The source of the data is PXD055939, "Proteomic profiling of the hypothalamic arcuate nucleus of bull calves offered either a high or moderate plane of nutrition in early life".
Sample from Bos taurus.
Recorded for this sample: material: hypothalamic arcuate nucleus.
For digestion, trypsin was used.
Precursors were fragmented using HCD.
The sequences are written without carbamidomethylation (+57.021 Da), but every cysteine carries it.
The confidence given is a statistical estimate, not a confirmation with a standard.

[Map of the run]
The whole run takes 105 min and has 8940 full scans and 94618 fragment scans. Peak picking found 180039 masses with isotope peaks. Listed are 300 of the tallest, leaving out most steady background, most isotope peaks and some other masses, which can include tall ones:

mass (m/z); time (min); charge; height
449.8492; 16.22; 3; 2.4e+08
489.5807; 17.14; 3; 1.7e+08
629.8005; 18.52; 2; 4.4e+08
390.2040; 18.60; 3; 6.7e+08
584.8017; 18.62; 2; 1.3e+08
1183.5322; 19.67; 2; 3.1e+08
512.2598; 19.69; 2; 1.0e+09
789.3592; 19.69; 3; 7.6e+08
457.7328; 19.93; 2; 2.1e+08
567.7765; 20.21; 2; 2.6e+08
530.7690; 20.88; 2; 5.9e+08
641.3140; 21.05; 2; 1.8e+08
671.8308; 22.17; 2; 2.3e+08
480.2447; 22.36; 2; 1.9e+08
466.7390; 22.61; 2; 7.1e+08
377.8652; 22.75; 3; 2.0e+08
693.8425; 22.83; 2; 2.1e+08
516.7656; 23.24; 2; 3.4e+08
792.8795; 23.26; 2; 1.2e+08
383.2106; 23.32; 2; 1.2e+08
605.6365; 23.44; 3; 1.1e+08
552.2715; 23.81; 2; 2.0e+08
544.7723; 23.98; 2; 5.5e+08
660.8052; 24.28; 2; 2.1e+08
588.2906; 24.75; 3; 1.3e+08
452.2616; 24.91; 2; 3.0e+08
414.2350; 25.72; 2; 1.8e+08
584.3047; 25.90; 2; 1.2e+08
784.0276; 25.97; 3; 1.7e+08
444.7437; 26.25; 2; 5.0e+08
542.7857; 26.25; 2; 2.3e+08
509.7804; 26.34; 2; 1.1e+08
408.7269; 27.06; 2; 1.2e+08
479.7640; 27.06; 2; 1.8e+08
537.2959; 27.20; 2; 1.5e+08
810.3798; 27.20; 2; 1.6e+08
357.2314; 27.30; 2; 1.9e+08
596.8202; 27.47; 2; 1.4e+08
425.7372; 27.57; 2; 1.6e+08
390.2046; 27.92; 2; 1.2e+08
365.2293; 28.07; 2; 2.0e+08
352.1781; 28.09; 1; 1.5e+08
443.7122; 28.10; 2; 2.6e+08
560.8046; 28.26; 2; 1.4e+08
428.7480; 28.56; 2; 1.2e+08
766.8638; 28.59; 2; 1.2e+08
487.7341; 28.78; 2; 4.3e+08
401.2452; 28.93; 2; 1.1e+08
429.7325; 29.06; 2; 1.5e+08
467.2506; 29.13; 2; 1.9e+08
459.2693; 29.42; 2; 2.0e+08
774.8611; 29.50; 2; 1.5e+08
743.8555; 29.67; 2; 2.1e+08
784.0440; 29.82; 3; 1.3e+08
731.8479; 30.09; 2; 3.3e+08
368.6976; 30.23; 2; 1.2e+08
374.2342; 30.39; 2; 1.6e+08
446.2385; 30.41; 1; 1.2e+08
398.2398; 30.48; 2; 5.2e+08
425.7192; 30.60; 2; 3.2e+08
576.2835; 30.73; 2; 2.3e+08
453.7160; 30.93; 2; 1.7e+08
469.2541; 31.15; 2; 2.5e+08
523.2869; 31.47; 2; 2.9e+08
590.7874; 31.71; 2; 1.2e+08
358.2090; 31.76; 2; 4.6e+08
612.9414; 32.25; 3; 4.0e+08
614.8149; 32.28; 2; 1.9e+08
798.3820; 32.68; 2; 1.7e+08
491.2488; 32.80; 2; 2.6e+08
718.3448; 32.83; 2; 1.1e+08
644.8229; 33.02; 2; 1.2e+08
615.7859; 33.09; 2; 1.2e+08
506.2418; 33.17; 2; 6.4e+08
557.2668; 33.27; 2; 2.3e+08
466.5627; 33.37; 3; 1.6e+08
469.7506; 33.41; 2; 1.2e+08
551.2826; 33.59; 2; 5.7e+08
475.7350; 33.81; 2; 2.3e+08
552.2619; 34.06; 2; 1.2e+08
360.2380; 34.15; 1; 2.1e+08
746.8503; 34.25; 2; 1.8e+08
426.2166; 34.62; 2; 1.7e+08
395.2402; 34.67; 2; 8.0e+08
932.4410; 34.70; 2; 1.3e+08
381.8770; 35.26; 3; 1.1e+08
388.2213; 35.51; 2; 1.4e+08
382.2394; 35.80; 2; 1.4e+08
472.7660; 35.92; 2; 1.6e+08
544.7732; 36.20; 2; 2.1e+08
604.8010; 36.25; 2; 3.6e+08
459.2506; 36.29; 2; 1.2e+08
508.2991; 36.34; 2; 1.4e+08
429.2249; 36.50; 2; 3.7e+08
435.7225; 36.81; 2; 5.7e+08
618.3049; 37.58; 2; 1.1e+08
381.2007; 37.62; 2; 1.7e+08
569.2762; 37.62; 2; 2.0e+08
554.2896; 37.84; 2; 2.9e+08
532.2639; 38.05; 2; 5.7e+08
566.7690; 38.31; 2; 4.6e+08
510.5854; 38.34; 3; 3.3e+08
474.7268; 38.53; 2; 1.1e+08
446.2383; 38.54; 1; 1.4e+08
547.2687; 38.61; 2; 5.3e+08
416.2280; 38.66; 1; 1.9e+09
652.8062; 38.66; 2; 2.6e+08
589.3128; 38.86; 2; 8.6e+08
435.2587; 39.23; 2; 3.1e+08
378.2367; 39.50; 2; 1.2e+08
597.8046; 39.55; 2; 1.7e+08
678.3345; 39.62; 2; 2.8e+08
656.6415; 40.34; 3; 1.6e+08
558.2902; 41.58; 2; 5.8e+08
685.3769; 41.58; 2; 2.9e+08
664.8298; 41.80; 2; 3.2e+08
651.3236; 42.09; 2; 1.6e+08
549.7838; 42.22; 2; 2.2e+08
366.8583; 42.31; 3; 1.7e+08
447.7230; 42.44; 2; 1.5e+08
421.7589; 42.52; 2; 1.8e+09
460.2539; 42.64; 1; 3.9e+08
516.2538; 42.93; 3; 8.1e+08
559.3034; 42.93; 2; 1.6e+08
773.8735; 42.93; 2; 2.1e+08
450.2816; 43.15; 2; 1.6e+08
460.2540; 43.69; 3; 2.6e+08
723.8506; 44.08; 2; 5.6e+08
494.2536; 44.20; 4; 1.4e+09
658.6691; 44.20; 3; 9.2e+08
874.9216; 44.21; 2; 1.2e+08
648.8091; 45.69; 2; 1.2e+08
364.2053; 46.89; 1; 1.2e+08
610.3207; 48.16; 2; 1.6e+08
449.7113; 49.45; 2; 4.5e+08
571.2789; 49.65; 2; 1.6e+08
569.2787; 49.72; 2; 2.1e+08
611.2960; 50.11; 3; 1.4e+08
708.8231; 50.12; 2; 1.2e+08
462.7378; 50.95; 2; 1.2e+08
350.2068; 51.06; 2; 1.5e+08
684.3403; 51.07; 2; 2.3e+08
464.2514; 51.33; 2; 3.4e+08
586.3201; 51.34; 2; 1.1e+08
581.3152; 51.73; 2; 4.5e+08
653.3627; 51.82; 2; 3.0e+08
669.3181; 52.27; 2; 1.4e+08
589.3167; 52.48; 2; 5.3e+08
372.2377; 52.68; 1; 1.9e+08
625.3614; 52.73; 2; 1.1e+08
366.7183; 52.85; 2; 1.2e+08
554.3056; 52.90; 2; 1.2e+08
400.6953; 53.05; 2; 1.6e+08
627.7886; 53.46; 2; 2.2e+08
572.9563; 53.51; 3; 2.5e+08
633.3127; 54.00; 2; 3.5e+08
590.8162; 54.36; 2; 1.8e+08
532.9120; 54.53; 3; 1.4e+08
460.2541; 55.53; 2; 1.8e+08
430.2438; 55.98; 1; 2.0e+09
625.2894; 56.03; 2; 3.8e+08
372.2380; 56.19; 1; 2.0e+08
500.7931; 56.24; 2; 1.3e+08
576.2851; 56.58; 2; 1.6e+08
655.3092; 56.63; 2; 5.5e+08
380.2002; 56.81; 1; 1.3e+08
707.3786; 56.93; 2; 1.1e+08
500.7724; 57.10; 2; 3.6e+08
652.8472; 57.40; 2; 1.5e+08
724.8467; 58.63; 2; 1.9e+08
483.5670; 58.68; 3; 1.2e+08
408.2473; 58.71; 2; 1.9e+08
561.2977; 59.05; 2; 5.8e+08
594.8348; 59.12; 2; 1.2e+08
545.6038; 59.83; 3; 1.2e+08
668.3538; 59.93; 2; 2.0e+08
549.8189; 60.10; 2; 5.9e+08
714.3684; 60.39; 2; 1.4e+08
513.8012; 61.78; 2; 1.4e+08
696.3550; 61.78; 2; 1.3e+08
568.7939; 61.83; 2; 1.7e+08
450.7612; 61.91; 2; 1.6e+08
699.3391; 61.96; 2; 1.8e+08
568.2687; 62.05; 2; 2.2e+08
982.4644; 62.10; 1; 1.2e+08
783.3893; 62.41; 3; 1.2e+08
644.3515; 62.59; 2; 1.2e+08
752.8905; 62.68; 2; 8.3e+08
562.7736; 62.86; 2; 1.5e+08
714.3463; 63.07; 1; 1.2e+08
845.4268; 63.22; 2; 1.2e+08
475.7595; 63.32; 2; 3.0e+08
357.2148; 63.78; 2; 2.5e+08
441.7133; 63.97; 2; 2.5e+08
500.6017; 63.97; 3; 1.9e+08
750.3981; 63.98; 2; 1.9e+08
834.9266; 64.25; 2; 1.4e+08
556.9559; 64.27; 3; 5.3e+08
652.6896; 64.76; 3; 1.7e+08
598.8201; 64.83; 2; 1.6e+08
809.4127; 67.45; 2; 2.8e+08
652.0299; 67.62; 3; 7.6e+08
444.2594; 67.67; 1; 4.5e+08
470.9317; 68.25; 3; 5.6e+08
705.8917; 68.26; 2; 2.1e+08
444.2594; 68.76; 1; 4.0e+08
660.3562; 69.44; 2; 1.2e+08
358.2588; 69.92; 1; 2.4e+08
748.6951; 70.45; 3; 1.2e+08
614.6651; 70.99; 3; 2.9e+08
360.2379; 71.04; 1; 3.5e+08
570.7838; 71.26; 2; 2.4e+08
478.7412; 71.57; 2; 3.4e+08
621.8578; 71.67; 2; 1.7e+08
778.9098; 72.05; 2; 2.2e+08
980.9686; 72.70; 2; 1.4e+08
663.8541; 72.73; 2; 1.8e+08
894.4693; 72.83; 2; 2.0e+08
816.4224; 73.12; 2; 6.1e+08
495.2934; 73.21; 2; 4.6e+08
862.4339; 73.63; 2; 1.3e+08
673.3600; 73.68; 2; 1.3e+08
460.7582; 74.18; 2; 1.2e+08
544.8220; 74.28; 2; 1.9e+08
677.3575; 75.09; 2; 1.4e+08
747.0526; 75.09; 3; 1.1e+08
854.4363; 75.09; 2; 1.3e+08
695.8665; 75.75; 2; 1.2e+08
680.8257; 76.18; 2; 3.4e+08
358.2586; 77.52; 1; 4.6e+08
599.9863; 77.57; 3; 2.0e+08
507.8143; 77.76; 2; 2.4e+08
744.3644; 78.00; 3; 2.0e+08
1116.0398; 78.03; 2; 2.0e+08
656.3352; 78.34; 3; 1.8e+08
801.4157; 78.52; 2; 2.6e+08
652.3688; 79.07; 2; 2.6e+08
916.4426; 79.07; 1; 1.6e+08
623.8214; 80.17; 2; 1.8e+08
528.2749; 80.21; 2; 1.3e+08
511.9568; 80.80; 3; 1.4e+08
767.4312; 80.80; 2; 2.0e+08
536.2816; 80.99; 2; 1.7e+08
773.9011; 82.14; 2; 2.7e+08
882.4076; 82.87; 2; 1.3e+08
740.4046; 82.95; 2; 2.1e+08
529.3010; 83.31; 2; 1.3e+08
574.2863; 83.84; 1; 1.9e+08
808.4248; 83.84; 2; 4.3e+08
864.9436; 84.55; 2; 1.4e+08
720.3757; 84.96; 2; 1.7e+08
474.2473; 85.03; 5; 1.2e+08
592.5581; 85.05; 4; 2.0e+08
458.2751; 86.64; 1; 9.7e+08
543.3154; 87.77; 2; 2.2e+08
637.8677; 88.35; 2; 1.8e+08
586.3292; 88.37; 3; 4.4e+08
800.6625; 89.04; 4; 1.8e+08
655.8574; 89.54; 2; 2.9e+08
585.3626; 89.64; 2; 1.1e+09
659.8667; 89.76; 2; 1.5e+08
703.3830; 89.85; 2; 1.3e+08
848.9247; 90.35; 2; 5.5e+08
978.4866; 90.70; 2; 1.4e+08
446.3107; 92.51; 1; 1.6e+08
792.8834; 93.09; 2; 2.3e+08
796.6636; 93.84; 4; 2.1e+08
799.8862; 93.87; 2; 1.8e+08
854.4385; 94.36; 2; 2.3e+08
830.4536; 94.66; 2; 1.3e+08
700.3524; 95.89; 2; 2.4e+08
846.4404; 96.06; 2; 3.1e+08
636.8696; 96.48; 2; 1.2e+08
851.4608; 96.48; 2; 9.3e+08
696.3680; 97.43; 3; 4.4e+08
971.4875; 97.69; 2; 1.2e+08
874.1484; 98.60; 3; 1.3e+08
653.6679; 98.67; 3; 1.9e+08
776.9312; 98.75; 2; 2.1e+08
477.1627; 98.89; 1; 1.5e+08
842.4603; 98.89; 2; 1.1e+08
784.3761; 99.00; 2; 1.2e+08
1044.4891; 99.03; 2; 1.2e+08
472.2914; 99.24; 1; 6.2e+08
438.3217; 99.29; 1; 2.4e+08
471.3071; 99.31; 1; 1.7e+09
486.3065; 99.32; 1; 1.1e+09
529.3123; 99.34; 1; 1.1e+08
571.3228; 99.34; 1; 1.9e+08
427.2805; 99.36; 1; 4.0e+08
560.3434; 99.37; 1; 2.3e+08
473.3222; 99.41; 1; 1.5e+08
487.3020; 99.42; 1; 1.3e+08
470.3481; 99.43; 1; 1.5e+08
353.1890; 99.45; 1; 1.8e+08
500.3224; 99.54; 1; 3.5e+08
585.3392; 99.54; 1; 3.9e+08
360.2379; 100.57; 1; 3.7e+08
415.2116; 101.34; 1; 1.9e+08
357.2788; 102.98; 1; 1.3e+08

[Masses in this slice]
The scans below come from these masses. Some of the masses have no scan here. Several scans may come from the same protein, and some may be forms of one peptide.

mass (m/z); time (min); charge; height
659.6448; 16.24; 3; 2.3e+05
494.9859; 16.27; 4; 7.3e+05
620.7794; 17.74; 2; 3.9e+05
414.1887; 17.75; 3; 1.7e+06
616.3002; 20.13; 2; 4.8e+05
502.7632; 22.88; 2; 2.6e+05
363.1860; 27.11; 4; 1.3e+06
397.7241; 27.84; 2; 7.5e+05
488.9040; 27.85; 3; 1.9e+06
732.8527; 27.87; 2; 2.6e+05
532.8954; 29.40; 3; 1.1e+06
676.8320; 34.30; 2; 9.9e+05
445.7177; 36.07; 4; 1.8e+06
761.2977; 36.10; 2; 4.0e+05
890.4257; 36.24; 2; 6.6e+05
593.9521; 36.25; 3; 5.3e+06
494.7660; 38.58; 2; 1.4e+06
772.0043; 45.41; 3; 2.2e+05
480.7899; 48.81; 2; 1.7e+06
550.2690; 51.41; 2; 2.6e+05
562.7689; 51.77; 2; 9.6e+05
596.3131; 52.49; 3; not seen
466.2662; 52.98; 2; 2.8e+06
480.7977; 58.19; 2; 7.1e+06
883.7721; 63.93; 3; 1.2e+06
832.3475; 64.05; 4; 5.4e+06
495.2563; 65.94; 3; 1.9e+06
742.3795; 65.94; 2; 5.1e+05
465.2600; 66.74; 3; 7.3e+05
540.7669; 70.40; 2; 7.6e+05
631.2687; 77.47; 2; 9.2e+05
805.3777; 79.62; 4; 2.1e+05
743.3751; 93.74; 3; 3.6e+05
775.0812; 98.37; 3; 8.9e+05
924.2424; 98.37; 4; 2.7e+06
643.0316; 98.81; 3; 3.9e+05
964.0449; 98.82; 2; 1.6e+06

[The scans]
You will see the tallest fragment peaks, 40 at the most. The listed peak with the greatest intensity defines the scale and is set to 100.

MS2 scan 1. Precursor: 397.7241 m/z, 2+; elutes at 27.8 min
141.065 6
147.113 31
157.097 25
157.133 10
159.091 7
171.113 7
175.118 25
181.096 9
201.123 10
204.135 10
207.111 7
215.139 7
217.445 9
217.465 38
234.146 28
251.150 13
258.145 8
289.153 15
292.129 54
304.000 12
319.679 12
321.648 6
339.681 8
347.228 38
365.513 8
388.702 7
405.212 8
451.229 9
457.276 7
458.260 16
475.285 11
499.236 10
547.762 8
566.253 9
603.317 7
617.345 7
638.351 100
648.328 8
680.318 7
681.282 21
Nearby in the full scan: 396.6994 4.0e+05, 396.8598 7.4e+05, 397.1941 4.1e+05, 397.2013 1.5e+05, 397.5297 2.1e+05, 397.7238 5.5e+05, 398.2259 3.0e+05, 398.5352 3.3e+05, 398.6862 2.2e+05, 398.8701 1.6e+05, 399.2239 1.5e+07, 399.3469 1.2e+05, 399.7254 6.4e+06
Assignments: y1 = 147.113, b2 = 157.097, int(IS) = 201.123, y2 = 234.146, int(YQ) = 292.129, y5++ = 319.679, y3 = 347.228, int(YQI) = 405.212, y4-H2O = 457.276, y4-NH3 = 458.260, y4 = 475.285, y5 = 638.351, b6 = 648.328
Putative peptide: GVYQISK
How sure: near certain, 99%
Source protein: Echinoderm microtubule-associated protein-like 4 (EML4, A0AAA9S0H3)

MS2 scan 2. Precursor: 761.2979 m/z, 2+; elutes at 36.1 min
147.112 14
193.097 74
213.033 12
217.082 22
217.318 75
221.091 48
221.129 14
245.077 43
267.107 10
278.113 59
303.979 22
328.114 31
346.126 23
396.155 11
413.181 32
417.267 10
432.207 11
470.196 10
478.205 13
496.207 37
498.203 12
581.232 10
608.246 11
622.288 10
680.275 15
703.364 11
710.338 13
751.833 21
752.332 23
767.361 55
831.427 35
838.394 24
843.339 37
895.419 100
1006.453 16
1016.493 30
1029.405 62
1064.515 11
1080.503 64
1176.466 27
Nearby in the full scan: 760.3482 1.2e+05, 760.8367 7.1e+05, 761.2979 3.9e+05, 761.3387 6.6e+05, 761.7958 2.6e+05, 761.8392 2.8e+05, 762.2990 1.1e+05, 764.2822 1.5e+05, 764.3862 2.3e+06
Assignments: y1 = 147.112, a2 = 217.082, b2 = 245.077, b3-H2O = 328.114, b3 = 346.126, y6 = 680.275, y7 = 843.339, y9 = 1029.405, y10 = 1176.466
Putative peptide: DETFGEYSDSDEK
How sure: near certain, 99%
Source protein: Neural cell adhesion molecule L1-like protein (CHL1, A0A3Q1NDP4)

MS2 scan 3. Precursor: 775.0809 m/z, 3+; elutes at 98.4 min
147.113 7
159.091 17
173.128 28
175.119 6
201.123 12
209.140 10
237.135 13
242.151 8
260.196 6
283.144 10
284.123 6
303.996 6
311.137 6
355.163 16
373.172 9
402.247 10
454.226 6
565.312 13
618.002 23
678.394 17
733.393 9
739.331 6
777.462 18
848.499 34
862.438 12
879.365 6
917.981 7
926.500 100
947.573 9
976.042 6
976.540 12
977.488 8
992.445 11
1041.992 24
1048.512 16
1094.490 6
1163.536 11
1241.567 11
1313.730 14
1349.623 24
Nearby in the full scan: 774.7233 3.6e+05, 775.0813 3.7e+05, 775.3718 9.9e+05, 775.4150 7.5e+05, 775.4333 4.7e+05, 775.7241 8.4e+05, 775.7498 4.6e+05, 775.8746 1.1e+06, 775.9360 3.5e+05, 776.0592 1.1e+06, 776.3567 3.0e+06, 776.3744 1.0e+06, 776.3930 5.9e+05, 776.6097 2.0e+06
Assignments: y1 = 175.119, b3-H2O = 284.123, b4-H2O = 355.163, b4 = 373.172, y3 = 402.247, b5-H2O = 454.226, y16-NH3++ = 917.981, y16++ = 926.500, y17++ = 976.042, y17++ M+1 = 976.540
Putative peptide: EATAVPPQDLLDRLSSLDNLR
How sure: toss-up, 60%
Source protein: Cytoskeleton associated protein 4 (CKAP4, F1ME65), if the peptide is right
Looks chimeric with: QGQYSPM[Oxidation]AIEEQVAVIYAGVR (3+, m/z 775.72): y5 = 565.312, y6 = 678.394, y7 = 777.462, y8 = 848.499, b8 = 879.365, y9 = 947.573, b9 = 992.445

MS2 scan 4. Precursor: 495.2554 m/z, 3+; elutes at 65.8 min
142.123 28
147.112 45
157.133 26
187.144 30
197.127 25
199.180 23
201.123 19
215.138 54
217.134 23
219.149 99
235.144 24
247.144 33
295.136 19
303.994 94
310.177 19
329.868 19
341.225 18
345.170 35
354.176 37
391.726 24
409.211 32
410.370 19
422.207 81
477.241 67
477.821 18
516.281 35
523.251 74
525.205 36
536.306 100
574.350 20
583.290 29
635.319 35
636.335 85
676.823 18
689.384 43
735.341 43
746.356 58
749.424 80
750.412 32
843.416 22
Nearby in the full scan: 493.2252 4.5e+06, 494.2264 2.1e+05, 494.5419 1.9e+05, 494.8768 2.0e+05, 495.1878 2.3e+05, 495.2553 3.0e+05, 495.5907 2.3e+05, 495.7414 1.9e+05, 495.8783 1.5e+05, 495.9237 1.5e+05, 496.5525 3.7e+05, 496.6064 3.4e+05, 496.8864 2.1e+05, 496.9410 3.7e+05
Assignments: y1 = 147.112, y3 = 409.211, y4 = 523.251, b5 = 525.205, y5 = 636.335, b7 = 735.341, y6 = 749.424
Putative peptide: NTGHDPIILNFDK
How sure: near certain, 99%
Source protein: Prolyl-tRNA synthetase associated domain-containing protein 1 (PRORSD1, A1A4Q2)

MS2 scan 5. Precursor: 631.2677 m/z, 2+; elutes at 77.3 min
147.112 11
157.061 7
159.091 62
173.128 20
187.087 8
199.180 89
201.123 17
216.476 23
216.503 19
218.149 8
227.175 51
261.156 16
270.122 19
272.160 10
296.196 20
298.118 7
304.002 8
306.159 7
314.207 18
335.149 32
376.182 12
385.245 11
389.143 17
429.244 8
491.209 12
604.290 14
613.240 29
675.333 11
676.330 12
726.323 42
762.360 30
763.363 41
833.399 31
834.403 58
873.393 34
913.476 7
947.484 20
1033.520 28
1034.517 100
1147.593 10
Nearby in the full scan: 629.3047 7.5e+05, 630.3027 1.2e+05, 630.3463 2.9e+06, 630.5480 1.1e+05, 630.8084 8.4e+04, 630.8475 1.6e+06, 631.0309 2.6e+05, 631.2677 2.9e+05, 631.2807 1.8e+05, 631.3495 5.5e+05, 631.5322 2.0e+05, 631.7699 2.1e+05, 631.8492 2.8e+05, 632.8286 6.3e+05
Assignments: immonium W = 159.091, y4-H2O++ = 298.118, y2 = 335.149, b3 = 389.143, y4 = 613.240, y5 = 726.323, y6 = 873.393
Putative peptide: SDWFLYDCR
How sure: near certain, 99%
Source protein: Transmembrane protein 221 (TMEM221, E1BBA7)
Looks chimeric with: LLSLASALDDNK (2+, m/z 630.35): y1 = 147.112, b2 = 227.175, y2 = 261.156, b3 = 314.207, y3 = 376.182, y4 = 491.209, y5 = 604.290, y6 = 675.333, y7 = 762.360, y8 = 833.399, y10 = 1033.520

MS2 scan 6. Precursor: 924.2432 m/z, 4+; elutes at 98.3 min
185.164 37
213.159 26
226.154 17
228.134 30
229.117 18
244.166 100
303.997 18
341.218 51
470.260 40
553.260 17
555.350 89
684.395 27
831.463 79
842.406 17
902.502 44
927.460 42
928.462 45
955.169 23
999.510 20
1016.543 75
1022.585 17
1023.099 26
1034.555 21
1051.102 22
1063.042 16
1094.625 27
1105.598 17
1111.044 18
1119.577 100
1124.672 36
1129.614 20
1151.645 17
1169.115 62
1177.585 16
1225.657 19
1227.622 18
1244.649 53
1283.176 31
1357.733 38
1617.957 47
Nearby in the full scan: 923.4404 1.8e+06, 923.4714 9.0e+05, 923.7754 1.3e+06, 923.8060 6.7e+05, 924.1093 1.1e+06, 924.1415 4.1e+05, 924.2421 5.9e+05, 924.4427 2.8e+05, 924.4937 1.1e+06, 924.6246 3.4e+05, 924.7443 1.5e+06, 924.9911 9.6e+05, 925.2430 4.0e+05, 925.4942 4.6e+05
Assignments: a2 = 185.164, b2 = 213.159, y2-H2O = 226.154, int(VQ) = 228.134, int(ID) = 229.117, y2 = 244.166, b3 = 341.218, y5 = 555.350, y6 = 684.395, y7 = 831.463, y8 = 902.502, b29+++ = 955.169, y9-NH3 = 999.510, y9 = 1016.543, b10 = 1105.598, b23-NH3++ = 1111.044, b23++ = 1119.577, y10 = 1129.614, b24++ = 1169.115, b25++ = 1225.657, y11-NH3 = 1227.622, y11 = 1244.649, b26++ = 1283.176, y12 = 1357.733
Putative peptide: LVQFQAPHLAGPHLGLESGNGGGVIDLNAFEPTLPK
How sure: very likely, 90%
Source protein: Oxaloacetate tautomerase FAHD2B, mitochondrial (FAHD2B, Q2KIB0) (or a close relative)

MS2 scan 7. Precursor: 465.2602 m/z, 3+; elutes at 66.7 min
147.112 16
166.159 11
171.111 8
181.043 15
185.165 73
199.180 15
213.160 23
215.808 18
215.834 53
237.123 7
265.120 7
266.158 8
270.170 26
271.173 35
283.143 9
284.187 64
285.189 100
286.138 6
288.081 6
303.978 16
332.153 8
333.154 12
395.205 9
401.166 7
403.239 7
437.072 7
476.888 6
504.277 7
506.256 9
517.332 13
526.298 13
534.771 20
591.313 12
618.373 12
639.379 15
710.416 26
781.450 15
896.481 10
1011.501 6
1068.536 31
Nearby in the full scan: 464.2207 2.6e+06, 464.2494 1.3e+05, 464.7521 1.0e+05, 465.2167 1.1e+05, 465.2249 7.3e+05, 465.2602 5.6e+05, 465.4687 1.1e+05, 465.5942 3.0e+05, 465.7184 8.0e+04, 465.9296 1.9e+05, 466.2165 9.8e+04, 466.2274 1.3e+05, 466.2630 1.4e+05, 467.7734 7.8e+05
Assignments: y1 = 147.112, a2 = 185.165, b2 = 213.160, y2-H2O = 266.158, int(LGD) = 286.138, int(GDD) = 288.081, y3-H2O = 395.205, int(LGDD) = 401.166, y9++ = 506.256, y4 = 526.298, y10++ = 534.771, y11++ = 591.313, y5 = 639.379, y6 = 710.416, y7 = 781.450, y8 = 896.481, y9 = 1011.501, y10 = 1068.536
Putative peptide: VLLGDDAALLEHK
How sure: near certain, 99%
Source protein: Nuclear pore complex protein Nup85 (NUP85, Q3ZC98)

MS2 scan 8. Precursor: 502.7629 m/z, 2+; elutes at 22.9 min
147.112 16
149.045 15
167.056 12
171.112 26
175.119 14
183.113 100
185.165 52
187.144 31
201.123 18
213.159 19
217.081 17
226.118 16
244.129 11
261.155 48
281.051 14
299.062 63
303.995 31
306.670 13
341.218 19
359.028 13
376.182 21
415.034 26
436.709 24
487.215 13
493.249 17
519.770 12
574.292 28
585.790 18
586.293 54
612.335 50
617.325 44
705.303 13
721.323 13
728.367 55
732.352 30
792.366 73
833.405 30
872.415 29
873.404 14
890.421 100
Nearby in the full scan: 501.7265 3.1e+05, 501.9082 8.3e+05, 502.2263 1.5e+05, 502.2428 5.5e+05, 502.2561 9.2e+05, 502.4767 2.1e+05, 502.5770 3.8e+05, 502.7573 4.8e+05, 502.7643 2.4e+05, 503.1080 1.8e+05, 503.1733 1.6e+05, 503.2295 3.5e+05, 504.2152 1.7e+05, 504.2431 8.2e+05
Assignments: y1 = 147.112, b2 = 171.112, y2-NH3 = 244.129, y2 = 261.155, y3 = 376.182, y8-H2O++ = 436.709, y4-NH3 = 487.215, prec-H2O++ = 493.249, y5 = 617.325, y6 = 732.352, y7 = 833.405, y8-H2O = 872.415, y8 = 890.421
Putative peptide: IGTDIQDNK picked at isotope +1
How sure: very likely, 90%
Alternatives: VIAM[Oxidation]NEVGR (long shot, 5%)
More than one peptide fits the precursor and some of the fragments.
Source protein: Farnesyl pyrophosphate synthase (FDPS, Q8WMY2)

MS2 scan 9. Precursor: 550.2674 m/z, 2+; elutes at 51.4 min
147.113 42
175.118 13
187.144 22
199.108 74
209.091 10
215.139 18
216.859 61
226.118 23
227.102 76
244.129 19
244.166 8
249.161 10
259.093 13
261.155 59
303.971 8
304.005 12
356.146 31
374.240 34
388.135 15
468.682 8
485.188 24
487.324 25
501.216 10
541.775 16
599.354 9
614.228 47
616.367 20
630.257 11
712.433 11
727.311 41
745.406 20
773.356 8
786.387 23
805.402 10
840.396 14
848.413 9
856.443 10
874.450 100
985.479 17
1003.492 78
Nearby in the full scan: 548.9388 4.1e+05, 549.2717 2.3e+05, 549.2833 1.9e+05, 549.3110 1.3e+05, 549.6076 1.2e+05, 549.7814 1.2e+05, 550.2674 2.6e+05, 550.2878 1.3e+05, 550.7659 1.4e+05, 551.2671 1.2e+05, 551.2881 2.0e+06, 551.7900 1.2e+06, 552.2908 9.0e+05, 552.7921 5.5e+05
Assignments: no assignments
Putative peptide: not identified

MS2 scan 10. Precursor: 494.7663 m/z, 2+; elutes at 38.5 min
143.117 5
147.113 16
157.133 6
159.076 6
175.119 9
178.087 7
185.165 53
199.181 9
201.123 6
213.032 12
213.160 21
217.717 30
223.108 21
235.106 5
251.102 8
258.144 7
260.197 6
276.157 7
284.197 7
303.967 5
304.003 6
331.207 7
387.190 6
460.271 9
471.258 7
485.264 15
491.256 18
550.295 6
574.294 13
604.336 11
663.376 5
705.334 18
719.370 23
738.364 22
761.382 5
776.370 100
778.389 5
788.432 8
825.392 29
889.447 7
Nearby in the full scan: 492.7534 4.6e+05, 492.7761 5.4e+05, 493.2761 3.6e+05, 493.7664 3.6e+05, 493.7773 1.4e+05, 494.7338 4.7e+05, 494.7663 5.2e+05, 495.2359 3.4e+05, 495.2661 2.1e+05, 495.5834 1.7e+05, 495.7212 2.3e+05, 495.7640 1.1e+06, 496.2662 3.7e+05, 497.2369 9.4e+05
Assignments: y1 = 175.119, a2 = 185.165, b2 = 213.160, b3 = 284.197, y3 = 331.207, y5 = 574.294, y6 = 705.334, y7 = 776.370, y8 = 889.447
Putative peptide: VIAMNEVGR
How sure: near certain, 99%
Source protein: Neural cell adhesion molecule L1-like protein (CHL1, A0A3Q1NDP4)
Looks chimeric with: TGIDLGTTGR (2+, m/z 495.76): b2 = 159.076, b4 = 387.190, y5 = 491.256, y6 = 604.336, y7 = 719.370

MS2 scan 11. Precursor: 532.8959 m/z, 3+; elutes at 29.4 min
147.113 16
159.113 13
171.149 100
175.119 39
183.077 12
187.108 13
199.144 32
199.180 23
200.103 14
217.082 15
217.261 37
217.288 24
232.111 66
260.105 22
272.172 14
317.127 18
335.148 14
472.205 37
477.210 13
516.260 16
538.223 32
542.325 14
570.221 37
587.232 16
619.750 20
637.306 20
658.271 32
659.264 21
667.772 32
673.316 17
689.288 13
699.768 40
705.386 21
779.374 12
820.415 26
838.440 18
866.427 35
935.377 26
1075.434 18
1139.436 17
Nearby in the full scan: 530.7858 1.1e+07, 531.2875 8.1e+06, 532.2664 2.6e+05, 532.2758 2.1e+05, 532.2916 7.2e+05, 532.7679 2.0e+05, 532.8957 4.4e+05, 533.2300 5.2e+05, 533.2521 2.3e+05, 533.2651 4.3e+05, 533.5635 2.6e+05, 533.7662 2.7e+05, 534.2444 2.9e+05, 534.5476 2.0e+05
Assignments: a2 = 171.149, y1 = 175.119, b2 = 199.144, int(VC-CO) = 232.111, int(VC) = 260.105, int(CVG) = 317.127, y2 = 335.148, y3 = 472.205, y9-CH4SO++ = 538.223, y9++ = 570.221, y4 = 587.232, y10++ = 619.750, y5 = 658.271, y11-CH4SO++ = 667.772, y11++ = 699.768, y7 = 935.377, y9-CH4SO = 1075.434, y9 = 1139.436
Putative peptide: VVCVGM[Oxidation]NYADHCR
How sure: near certain, 99%
Source protein: Oxaloacetate tautomerase FAHD2B, mitochondrial (FAHD2B, Q2KIB0) (or a close relative)

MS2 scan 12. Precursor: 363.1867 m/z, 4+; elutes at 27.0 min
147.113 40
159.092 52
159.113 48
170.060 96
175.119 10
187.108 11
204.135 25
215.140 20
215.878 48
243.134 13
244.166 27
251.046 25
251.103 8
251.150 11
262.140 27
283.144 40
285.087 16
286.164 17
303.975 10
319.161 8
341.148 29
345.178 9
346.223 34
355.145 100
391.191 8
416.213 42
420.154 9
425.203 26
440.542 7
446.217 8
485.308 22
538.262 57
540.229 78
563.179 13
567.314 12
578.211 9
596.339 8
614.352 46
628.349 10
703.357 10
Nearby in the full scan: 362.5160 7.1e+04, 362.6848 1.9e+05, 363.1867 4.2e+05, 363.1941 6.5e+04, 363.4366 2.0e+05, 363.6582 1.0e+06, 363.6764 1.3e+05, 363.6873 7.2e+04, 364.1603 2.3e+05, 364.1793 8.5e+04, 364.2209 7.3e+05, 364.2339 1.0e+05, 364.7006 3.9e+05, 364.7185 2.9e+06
Assignments: y1 = 147.113, y2-NH3 = 187.108, y2 = 204.135, y12+++ = 446.217, y6 = 703.357
Putative peptide: IPNDGHISHFQGK
How sure: very likely, 90%
Source protein: Neural cell adhesion molecule L1-like protein (CHL1, A0A3Q1NDP4)

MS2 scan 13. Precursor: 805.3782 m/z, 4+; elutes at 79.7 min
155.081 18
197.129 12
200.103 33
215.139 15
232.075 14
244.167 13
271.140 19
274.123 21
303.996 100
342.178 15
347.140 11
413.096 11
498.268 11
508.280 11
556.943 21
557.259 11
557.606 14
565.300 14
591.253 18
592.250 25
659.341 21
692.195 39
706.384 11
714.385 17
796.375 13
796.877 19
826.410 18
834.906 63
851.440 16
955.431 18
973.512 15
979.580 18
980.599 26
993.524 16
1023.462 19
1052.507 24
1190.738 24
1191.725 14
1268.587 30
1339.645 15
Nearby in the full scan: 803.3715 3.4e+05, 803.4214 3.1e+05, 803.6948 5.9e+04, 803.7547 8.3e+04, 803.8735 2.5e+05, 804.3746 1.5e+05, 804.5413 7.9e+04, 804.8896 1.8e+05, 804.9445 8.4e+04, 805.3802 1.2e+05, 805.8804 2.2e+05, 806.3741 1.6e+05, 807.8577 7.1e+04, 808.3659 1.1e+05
Assignments: b3 = 274.123, int(NVQ) = 342.178, y15+++ = 556.943, y6 = 714.385, y15++ = 834.906, y7 = 851.440, y9 = 993.524
Putative peptide: AAMFPETLDEGM[Oxidation]QIPSTQFDAAHPTNVQR
How sure: toss-up, 55%
Source protein: Catenin beta-1 (CTNNB1, Q0VCX4), if the peptide is right

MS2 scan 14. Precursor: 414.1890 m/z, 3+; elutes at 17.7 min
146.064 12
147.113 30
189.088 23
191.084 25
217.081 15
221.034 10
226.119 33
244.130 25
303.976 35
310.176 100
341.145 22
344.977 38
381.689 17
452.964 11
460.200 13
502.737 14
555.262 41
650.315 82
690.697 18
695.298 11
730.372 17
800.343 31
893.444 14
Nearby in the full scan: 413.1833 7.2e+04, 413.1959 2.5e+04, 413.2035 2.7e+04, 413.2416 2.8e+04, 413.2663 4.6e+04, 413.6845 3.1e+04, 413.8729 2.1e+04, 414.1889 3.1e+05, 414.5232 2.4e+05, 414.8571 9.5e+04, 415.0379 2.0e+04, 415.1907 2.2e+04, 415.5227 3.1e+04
Assignments: y1 = 147.113, int(SE-CO) = 189.088, a2 = 191.084, int(SE) = 217.081, int(PQ) = 226.119, int(DK) = 244.130, y2 = 310.176, int(PQD) = 341.145, y8-H2O++ = 502.737, y9++ = 555.262, y5 = 650.315, y7 = 893.444
Putative peptide: MSEDKPQDYK
How sure: very likely, 95%
Source protein: Catenin beta-1 (CTNNB1, Q0VCX4)

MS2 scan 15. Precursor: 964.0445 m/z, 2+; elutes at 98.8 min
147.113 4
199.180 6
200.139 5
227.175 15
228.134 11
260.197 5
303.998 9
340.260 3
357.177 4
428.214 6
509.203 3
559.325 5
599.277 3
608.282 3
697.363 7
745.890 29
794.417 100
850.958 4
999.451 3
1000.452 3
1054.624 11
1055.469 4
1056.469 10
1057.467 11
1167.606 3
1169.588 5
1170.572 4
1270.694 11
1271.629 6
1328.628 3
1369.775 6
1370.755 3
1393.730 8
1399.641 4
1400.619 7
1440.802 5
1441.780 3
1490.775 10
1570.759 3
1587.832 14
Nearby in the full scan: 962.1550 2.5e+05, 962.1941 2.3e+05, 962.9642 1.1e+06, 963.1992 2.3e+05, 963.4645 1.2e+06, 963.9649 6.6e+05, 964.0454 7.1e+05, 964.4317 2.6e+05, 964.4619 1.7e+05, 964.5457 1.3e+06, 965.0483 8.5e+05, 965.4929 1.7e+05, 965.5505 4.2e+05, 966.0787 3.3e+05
Assignments: y1 = 147.113, a2 = 199.180, b2 = 227.175, y2 = 260.197, b3 = 340.260, y13++ = 697.363, y14++ = 745.890, y15++ = 794.417, y16++ = 850.958, y13 = 1393.730, y14 = 1490.775, y15 = 1587.832
Putative peptide: LLLPPPESGSESFVTILK
How sure: very likely, 90%
Source protein: Neural cell adhesion molecule L1-like protein (CHL1, A0A3Q1NDP4)
Looks chimeric with: NLEAVETLGSTSTICSDK (2+, m/z 962.96): b2 = 228.134, b3 = 357.177, b4 = 428.214, y4 = 509.203, y10 = 1055.469

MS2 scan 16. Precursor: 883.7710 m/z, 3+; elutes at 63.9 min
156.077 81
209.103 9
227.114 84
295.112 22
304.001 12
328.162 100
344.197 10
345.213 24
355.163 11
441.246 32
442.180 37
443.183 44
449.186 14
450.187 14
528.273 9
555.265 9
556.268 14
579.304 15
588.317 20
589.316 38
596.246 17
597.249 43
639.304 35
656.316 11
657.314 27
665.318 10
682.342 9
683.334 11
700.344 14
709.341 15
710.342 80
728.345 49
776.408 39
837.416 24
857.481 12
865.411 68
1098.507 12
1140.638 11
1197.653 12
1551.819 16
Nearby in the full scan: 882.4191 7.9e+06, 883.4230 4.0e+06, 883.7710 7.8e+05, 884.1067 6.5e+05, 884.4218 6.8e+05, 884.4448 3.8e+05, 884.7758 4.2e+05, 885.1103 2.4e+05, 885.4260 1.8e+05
Assignments: y3 = 345.213, b7 = 639.304, y15++ = 776.408, y8 = 857.481, b12 = 1098.507, y11 = 1140.638, y12 = 1197.653, y15 = 1551.819
Putative peptide: NVDAPAASSEGVPEQGPSVEGLNVPTK
How sure: toss-up, 60%
Source protein: ADP-ribosylation factor GTPase-activating protein 3 (ARFGAP3, Q17R07), if the peptide is right

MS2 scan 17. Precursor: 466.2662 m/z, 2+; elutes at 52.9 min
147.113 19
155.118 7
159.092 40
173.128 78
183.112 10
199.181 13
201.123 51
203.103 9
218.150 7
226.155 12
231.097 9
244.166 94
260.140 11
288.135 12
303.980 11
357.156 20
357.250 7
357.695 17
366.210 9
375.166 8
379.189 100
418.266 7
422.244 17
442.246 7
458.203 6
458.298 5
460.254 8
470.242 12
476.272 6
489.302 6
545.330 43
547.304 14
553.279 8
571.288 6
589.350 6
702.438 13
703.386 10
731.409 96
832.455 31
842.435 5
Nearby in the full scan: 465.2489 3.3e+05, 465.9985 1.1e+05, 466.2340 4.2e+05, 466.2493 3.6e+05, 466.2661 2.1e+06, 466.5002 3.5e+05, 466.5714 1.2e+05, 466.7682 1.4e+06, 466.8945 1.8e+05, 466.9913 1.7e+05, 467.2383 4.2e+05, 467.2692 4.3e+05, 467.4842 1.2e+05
Assignments: y1 = 147.113, immonium W = 159.092, a2 = 173.128, b2-H2O = 183.112, b2 = 201.123, y2-H2O = 226.155, y2 = 244.166, int(TW-CO) = 260.140, int(TW) = 288.135, int(TWS-H2O) = 357.156, y3 = 357.250, y6-NH3++ = 357.695, y6++ = 366.210, int(TWS) = 375.166, y4 = 458.298, y5 = 545.330, y6 = 731.409, y7 = 832.455
Putative peptide: VTWSTIPK
How sure: near certain, 99%
Source protein: Neural cell adhesion molecule L1-like protein (CHL1, A0A3Q1NDP4)

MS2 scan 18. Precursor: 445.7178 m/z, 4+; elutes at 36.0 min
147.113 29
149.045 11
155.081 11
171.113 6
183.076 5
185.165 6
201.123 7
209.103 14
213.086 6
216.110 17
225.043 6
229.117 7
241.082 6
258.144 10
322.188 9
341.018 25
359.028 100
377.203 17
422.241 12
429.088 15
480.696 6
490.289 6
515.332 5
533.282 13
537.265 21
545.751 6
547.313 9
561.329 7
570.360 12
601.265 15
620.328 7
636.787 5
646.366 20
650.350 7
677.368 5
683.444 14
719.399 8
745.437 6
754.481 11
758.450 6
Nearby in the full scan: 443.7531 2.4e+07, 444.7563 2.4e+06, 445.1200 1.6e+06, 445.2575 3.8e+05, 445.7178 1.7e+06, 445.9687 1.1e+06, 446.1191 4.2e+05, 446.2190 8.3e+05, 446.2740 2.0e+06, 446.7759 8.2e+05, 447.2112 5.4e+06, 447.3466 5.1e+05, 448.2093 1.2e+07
Assignments: y1 = 147.113, b2-H2O = 183.076, y2-H2O = 258.144, y3 = 377.203, b9-H2O++ = 480.696, y4 = 490.289, y5 = 561.329, b11-H2O++ = 601.265, b12-H2O++ = 636.787
Putative peptide: EAADSEHHTLQALTEK
How sure: very likely, 90%
Source protein: Cytoskeleton associated protein 4 (CKAP4, F1ME65)
Looks chimeric with: HAIPNLVK (2+, m/z 446.27): b2 = 209.103, b3 = 322.188, b5 = 533.282, y5 = 570.360, b6 = 646.366, y6 = 683.444, b7 = 745.437, y7 = 754.481

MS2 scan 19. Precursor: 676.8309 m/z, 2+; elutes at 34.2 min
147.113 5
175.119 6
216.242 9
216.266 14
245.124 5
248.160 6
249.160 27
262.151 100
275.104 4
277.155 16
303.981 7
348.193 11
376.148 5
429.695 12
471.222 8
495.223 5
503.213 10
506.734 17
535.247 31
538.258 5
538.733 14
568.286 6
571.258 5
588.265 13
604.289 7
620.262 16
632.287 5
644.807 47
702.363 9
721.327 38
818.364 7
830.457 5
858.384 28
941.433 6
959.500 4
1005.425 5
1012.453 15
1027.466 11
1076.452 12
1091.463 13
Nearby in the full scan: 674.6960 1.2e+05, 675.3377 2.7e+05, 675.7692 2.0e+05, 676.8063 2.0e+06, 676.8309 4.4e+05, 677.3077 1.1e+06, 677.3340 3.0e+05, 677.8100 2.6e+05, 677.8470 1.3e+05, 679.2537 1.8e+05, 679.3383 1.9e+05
Assignments: y1 = 147.113, y2 = 248.160, b2-H2O = 275.104, b3-H2O = 376.148, y6 = 702.363, y7 = 830.457, y8 = 959.500
Putative peptide: [Acetyl]-SYTEKPDEITK
How sure: very likely, 90%
Source protein: Glucose-induced degradation protein 8 homolog (GID8, Q32L52)
Looks chimeric with: IYAM[Oxidation]HWGTDSR (2+, m/z 676.81): y1 = 175.119, y2 = 262.151, b2 = 277.155, b3 = 348.193, b4 = 495.223, y5 = 535.247, b5 = 632.287, y6 = 721.327, b6 = 818.364, y7 = 858.384, y9 = 1076.452, b9 = 1091.463

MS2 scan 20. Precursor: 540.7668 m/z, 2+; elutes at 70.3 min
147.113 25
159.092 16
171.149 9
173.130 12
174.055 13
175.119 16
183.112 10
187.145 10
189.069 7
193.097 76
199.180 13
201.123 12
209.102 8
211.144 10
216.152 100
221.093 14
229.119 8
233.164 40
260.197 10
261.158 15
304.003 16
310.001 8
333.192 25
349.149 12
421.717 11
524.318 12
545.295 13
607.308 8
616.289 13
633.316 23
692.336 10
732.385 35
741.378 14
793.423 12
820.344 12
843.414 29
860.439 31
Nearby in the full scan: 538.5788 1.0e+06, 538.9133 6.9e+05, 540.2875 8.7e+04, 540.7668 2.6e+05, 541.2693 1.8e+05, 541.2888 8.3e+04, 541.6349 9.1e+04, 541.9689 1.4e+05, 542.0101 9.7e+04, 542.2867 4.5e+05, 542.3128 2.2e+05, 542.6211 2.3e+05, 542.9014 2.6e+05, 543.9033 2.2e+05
Assignments: y1 = 147.113, immonium W = 159.092, a2 = 193.097, b2 = 221.093, y2 = 333.192, b3 = 349.149, y4-NH3 = 616.289, y4 = 633.316, y5 = 732.385, y6-NH3 = 843.414, y6 = 860.439
Putative peptide: GYQVNWWK
How sure: near certain, 99%
Source protein: Neural cell adhesion molecule L1-like protein (CHL1, A0A3Q1NDP4)

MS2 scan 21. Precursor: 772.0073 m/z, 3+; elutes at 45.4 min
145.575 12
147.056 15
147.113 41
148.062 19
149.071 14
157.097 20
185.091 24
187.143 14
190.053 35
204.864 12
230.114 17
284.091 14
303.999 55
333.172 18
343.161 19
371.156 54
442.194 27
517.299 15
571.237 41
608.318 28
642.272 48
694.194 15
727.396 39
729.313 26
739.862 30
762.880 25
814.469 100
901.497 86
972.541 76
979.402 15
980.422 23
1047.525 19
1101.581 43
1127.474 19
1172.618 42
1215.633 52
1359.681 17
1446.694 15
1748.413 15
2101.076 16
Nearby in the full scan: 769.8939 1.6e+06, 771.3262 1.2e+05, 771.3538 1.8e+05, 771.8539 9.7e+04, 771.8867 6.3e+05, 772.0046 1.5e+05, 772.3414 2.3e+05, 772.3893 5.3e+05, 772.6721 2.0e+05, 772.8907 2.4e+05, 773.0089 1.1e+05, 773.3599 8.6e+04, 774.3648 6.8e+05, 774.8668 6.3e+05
Assignments: y1 = 147.113, b1 = 190.053, y3 = 333.172, y5 = 517.299, y12++ = 608.318, b6-H2O = 694.194, y10 = 1047.525, y12 = 1215.633
Putative peptide: [Acetyl]-M[Oxidation]M[Oxidation]CGGTSATQPATAETQAIADK
How sure: very likely, 90%
Source protein: Cystatin-B (CSTB, P25417)

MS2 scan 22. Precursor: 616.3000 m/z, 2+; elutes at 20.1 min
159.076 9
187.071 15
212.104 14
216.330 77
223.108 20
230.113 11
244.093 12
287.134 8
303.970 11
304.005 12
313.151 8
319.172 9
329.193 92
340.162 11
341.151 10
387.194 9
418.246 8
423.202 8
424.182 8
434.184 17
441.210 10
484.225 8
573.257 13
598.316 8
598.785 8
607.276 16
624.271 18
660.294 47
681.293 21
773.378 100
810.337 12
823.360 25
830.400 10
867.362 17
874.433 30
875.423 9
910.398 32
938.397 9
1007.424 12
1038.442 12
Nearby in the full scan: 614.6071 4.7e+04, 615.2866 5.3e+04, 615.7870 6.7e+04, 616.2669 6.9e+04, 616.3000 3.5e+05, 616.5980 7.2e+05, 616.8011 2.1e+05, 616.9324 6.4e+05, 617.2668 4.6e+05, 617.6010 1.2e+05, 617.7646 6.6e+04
Assignments: b3-H2O = 212.104, b3 = 230.113, int(GTQ) = 287.134, y3 = 319.172, b4-H2O = 340.162, b4-NH3 = 341.151, y7++ = 387.194, y4 = 418.246, b5-H2O = 441.210, y7 = 773.378, y8 = 874.433
Putative peptide: AGTQTPEEVGSR
How sure: very likely, 90%
Source protein: Vacuolar ATPase assembly protein VMA22 (VMA22, Q3SZB5)

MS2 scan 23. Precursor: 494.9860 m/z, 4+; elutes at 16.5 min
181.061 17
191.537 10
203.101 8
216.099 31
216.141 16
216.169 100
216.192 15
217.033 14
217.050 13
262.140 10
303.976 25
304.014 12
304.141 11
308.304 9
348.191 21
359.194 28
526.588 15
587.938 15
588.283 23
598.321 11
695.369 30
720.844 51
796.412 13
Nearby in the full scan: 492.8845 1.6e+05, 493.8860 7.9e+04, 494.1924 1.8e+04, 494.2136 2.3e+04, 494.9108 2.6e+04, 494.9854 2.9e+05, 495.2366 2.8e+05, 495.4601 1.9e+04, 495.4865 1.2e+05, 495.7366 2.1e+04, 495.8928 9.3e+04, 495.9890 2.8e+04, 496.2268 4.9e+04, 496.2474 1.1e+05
Assignments: b2 = 216.099, y2 = 262.140, y7++ = 348.191, y3 = 359.194, y15+++ = 526.588, y17+++ = 587.938, y6 = 598.321, y7 = 695.369, y14++ = 720.844, y8 = 796.412
Putative peptide: SQPSHPSGHHETPPAAPDK
How sure: very likely, 90%
Source protein: Neural cell adhesion molecule L1-like protein (CHL1, A0A3Q1NDP4)

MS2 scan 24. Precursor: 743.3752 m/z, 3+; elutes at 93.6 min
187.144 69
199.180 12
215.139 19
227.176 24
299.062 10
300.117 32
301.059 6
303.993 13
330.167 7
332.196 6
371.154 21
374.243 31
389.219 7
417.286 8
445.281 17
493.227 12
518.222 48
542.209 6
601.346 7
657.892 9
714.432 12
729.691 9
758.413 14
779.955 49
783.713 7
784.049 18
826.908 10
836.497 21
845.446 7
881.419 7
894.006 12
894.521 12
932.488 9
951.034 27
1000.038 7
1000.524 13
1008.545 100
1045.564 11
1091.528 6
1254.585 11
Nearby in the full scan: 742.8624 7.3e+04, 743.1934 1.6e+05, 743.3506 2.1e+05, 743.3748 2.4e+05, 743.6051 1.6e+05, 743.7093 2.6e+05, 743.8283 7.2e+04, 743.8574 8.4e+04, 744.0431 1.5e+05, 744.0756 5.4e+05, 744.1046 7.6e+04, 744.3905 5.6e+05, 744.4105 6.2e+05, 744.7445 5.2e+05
Assignments: y5 = 493.227, y10 = 1091.528, y11 = 1254.585
Putative peptide: GSVAGGAVYLVYDQELLGSSDK
How sure: toss-up, 60%
Source protein: MICOS complex subunit MIC13 (MICOS13, A0AAA9TCD6), if the peptide is right

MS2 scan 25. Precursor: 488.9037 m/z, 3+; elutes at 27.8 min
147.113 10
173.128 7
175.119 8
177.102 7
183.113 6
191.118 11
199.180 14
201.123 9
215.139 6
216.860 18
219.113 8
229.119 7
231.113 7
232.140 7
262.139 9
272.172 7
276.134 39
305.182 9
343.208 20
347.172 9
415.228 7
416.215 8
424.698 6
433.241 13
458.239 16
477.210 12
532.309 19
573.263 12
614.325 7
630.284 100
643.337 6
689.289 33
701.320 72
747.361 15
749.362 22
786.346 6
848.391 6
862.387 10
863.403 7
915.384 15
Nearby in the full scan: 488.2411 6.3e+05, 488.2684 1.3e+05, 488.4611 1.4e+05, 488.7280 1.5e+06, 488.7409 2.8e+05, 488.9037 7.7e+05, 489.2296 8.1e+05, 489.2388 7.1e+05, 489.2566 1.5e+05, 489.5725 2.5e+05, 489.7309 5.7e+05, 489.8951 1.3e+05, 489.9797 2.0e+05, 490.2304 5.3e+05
Assignments: y1 = 147.113, y2-NH3 = 201.123, y3 = 305.182, y4-H2O = 415.228, y4-NH3 = 416.215, y4 = 433.241, b4-H2O = 477.210, y5 = 532.309, y6-H2O = 643.337, b6-H2O = 689.289, b7-H2O = 786.346, b8-H2O = 915.384
Putative peptide: EDLHPDPEVQSAK
How sure: very likely, 90%
Source protein: Neural cell adhesion molecule L1-like protein (CHL1, A0A3Q1NDP4)

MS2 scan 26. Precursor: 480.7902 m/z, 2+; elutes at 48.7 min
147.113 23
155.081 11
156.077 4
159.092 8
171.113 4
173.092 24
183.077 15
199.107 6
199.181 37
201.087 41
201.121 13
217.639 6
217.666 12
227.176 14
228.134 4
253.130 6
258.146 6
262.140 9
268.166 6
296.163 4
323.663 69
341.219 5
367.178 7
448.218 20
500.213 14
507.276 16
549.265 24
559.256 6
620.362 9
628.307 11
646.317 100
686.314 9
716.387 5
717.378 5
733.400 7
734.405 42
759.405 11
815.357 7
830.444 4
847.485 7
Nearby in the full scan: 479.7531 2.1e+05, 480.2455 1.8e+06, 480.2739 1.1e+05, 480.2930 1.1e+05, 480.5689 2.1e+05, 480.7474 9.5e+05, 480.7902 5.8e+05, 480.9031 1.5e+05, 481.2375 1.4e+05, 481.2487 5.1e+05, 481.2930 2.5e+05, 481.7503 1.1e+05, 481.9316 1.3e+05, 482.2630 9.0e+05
Assignments: y1 = 147.113, a2 = 199.181, b2 = 227.176, b3 = 341.219, y5 = 507.276, y6 = 620.362, y7-NH3 = 717.378, y7 = 734.405, y8 = 847.485
Putative peptide: LLNLSATTK
How sure: near certain, 99%
Source protein: Neural cell adhesion molecule L1-like protein (CHL1, A0A3Q1NDP4)
Looks chimeric with: EALPTWDK (2+, m/z 480.24): b2 = 201.087, y2 = 262.140, y3 = 448.218, y4 = 549.265, y5 = 646.317, y6 = 759.405, y7 = 830.444

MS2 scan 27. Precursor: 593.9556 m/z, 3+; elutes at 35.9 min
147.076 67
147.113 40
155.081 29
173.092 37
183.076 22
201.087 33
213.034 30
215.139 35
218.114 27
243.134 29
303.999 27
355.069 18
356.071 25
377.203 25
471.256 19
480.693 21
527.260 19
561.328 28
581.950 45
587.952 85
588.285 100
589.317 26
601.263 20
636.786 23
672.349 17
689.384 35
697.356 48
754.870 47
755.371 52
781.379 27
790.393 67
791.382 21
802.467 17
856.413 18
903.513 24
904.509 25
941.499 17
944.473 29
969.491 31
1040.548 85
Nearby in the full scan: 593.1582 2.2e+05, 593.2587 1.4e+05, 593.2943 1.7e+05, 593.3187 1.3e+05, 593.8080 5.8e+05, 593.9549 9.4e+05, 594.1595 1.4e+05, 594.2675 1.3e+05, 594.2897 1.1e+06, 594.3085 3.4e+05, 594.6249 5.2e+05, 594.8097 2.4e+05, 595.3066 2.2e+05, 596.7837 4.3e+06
The same neutral mass as scan 18, in a different charge state and at about the same time. The peaks in common include scan 18's y1, y3 and y5.
Assignments: y1 = 147.113, a2 = 173.092, b2-H2O = 183.076, b2 = 201.087, int(TL) = 215.139, y3 = 377.203, b9-H2O++ = 480.693, y14+++ = 527.260, y5 = 561.328, prec-H2O+++ = 587.952, prec-NH3+++ = 588.285, y10++ = 589.317, b11-H2O++ = 601.263, b12-H2O++ = 636.786, y6-NH3 = 672.349, y6 = 689.384, y12++ = 697.356, y13++ = 754.870, y13++ M+1 = 755.371, y14-H2O++ = 781.379, y14++ = 790.393, y7 = 802.467, y8 = 903.513, y8 M+1 = 904.509
Putative peptide: EAADSEHHTLQALTEK
How sure: near certain, 99%
Source protein: Cytoskeleton associated protein 4 (CKAP4, F1ME65)

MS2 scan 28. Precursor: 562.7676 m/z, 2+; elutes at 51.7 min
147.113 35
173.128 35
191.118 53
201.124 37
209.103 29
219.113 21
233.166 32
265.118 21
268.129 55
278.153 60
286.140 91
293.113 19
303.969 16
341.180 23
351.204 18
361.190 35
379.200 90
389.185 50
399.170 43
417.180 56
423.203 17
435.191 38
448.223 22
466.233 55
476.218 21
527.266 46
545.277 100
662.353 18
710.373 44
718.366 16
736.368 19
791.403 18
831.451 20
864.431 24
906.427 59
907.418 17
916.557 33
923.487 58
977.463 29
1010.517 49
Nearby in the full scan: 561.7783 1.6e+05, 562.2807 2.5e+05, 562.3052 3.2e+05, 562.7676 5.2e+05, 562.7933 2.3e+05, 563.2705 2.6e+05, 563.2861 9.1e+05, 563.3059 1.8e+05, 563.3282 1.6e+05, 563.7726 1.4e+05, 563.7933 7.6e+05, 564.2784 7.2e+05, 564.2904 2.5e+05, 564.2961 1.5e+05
Assignments: y1 = 147.113, a2 = 191.118, b2 = 219.113, y6 = 662.353, y7 = 791.403, y8 = 906.427, y9 = 977.463
Putative peptide: FADEAAMLEK
How sure: near certain, 99%
Source protein: Prolyl-tRNA synthetase associated domain-containing protein 1 (PRORSD1, A1A4Q2)

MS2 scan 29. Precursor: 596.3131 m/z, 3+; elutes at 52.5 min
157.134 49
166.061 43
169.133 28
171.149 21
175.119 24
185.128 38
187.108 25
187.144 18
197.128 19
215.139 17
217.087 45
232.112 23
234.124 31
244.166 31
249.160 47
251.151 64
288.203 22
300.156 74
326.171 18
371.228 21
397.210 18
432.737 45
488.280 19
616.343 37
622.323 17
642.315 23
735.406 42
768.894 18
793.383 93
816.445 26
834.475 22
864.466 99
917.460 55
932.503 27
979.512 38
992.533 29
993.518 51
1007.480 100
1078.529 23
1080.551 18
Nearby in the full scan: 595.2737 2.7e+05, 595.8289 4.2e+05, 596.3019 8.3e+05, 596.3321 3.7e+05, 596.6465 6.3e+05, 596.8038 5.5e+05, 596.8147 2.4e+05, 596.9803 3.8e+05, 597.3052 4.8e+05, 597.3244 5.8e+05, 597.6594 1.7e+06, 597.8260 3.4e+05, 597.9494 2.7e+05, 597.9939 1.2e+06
Assignments: y1 = 175.119, b2 = 251.151, int(VEA) = 300.156, int(PVE) = 326.171, int(PVEA) = 397.210, y8++ = 432.737, y5-NH3 = 622.323, y14++ = 768.894, y8 = 864.466, y9 = 993.518
Putative peptide: IHPVEAFEPGAEHVVR
How sure: very likely, 90%
Source protein: Neural cell adhesion molecule L1-like protein (CHL1, A0A3Q1NDP4)

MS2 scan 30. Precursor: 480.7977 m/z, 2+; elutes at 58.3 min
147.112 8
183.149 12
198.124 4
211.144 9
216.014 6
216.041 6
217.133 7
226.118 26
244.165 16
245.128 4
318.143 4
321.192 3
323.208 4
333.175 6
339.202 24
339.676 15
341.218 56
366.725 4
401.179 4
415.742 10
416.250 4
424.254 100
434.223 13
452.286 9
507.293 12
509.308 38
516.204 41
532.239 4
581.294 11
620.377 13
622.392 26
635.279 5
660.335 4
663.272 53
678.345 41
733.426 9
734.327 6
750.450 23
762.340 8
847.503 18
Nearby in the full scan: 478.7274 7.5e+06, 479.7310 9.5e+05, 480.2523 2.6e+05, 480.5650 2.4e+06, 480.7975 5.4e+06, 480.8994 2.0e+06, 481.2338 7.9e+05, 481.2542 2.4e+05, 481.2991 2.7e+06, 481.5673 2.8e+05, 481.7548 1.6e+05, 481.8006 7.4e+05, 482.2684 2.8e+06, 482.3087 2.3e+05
Assignments: y1 = 147.112, a2 = 183.149, int(PQ-CO) = 198.124, b2 = 211.144, int(PQ) = 226.118, y2 = 244.165, b3-H2O = 321.192, y3-H2O = 323.208, b3 = 339.202, y3 = 341.218, y8-NH3++ = 415.742, y8++ = 424.254, b4 = 452.286, int(PQLPA) = 507.293, y5 = 509.308, b6 = 620.377, y6 = 622.392, y7-NH3 = 733.426, y7 = 750.450, y8 = 847.503
Putative peptide: LPQLPAPPK
How sure: near certain, 99%
Source protein: MICOS complex subunit MIC13 (MICOS13, A0AAA9TCD6)
Looks chimeric with: DREDFVPFTGEK (3+, m/z 480.56): y3 = 333.175, b3 = 401.179, y4 = 434.223, b4 = 516.204, y5 = 581.294, b5 = 663.272, y6 = 678.345, b6 = 762.340

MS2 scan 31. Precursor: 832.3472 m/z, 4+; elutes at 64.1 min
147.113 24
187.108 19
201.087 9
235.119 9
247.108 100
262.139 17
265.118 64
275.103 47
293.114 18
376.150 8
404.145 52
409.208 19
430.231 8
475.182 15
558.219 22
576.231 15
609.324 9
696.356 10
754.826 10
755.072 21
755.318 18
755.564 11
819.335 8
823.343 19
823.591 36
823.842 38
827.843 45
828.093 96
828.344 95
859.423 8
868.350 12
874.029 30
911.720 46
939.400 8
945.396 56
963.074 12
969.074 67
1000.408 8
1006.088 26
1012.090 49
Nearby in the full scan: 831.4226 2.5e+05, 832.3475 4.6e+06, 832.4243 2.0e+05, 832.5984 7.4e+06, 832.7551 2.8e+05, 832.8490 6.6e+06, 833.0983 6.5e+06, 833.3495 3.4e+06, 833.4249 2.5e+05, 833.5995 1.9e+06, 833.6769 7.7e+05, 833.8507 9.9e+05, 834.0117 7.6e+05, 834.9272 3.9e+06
Assignments: no assignments
Putative peptide: no reliable match

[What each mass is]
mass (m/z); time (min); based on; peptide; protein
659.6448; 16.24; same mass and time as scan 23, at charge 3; SQPSHPSGHHETPPAAPDK; CHL1
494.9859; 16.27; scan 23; SQPSHPSGHHETPPAAPDK; CHL1
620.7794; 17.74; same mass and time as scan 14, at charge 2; MSEDKPQDYK; CTNNB1
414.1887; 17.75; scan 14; MSEDKPQDYK; CTNNB1
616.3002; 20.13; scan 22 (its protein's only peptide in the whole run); AGTQTPEEVGSR; VMA22 (rests on one peptide)
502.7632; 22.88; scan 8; IGTDIQDNK picked at isotope +1; FDPS
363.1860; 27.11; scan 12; IPNDGHISHFQGK; CHL1
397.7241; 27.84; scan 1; GVYQISK; EML4
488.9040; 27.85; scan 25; EDLHPDPEVQSAK; CHL1
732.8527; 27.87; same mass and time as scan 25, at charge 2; EDLHPDPEVQSAK; CHL1
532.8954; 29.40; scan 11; VVCVGM[Oxidation]NYADHCR; FAHD2B (or a close relative)
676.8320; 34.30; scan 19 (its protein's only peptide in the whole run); [Acetyl]-SYTEKPDEITK; GID8 (rests on one peptide)
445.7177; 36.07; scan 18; EAADSEHHTLQALTEK; CKAP4
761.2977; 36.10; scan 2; DETFGEYSDSDEK; CHL1
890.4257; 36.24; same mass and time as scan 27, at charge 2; EAADSEHHTLQALTEK; CKAP4
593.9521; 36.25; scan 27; EAADSEHHTLQALTEK; CKAP4
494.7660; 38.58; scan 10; VIAMNEVGR; CHL1
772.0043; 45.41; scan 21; [Acetyl]-M[Oxidation]M[Oxidation]CGGTSATQPATAETQAIADK; CSTB
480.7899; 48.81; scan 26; LLNLSATTK; CHL1
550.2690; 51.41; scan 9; no label; -
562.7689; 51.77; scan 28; FADEAAMLEK; PRORSD1
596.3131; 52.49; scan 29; IHPVEAFEPGAEHVVR; CHL1
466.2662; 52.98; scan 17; VTWSTIPK; CHL1
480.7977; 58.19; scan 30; LPQLPAPPK; MICOS13
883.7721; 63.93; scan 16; NVDAPAASSEGVPEQGPSVEGLNVPTK (uncertain); ARFGAP3, if the peptide is right
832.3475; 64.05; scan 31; no label; -
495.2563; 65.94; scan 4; NTGHDPIILNFDK; PRORSD1
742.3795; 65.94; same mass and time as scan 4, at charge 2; NTGHDPIILNFDK; PRORSD1
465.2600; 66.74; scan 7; VLLGDDAALLEHK; NUP85
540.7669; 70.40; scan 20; GYQVNWWK; CHL1
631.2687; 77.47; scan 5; SDWFLYDCR; TMEM221
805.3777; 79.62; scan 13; AAMFPETLDEGM[Oxidation]QIPSTQFDAAHPTNVQR (uncertain); CTNNB1, if the peptide is right
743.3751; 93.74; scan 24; GSVAGGAVYLVYDQELLGSSDK (uncertain); MICOS13, if the peptide is right
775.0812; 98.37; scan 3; EATAVPPQDLLDRLSSLDNLR (uncertain); CKAP4, if the peptide is right
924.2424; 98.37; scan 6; LVQFQAPHLAGPHLGLESGNGGGVIDLNAFEPTLPK; FAHD2B (or a close relative)
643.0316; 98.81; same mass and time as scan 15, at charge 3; LLLPPPESGSESFVTILK; CHL1
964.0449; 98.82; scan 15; LLLPPPESGSESFVTILK; CHL1

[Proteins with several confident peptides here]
- Scans 2, 10, 12, 15, 17, 20, 23, 25, 26 and 29: 10 peptides of Neural cell adhesion molecule L1-like protein (CHL1, A0A3Q1NDP4). These scans cover residues 94-106, 253-270, 702-729, 844-851, 860-867, 996-1004, 1048-1063 and 1134-1159 of its 1225 residues.
- Scans 4 and 28: 2 peptides of Prolyl-tRNA synthetase associated domain-containing protein 1 (PRORSD1, A1A4Q2). These scans cover residues 89-98 and 158-170 of its 171 residues.
- Scans 6 and 11: 2 peptides of Oxaloacetate tautomerase FAHD2B, mitochondrial (FAHD2B, Q2KIB0). These scans cover residues 29-64 and 108-120 of its 314 residues. Each could also come from a close relative.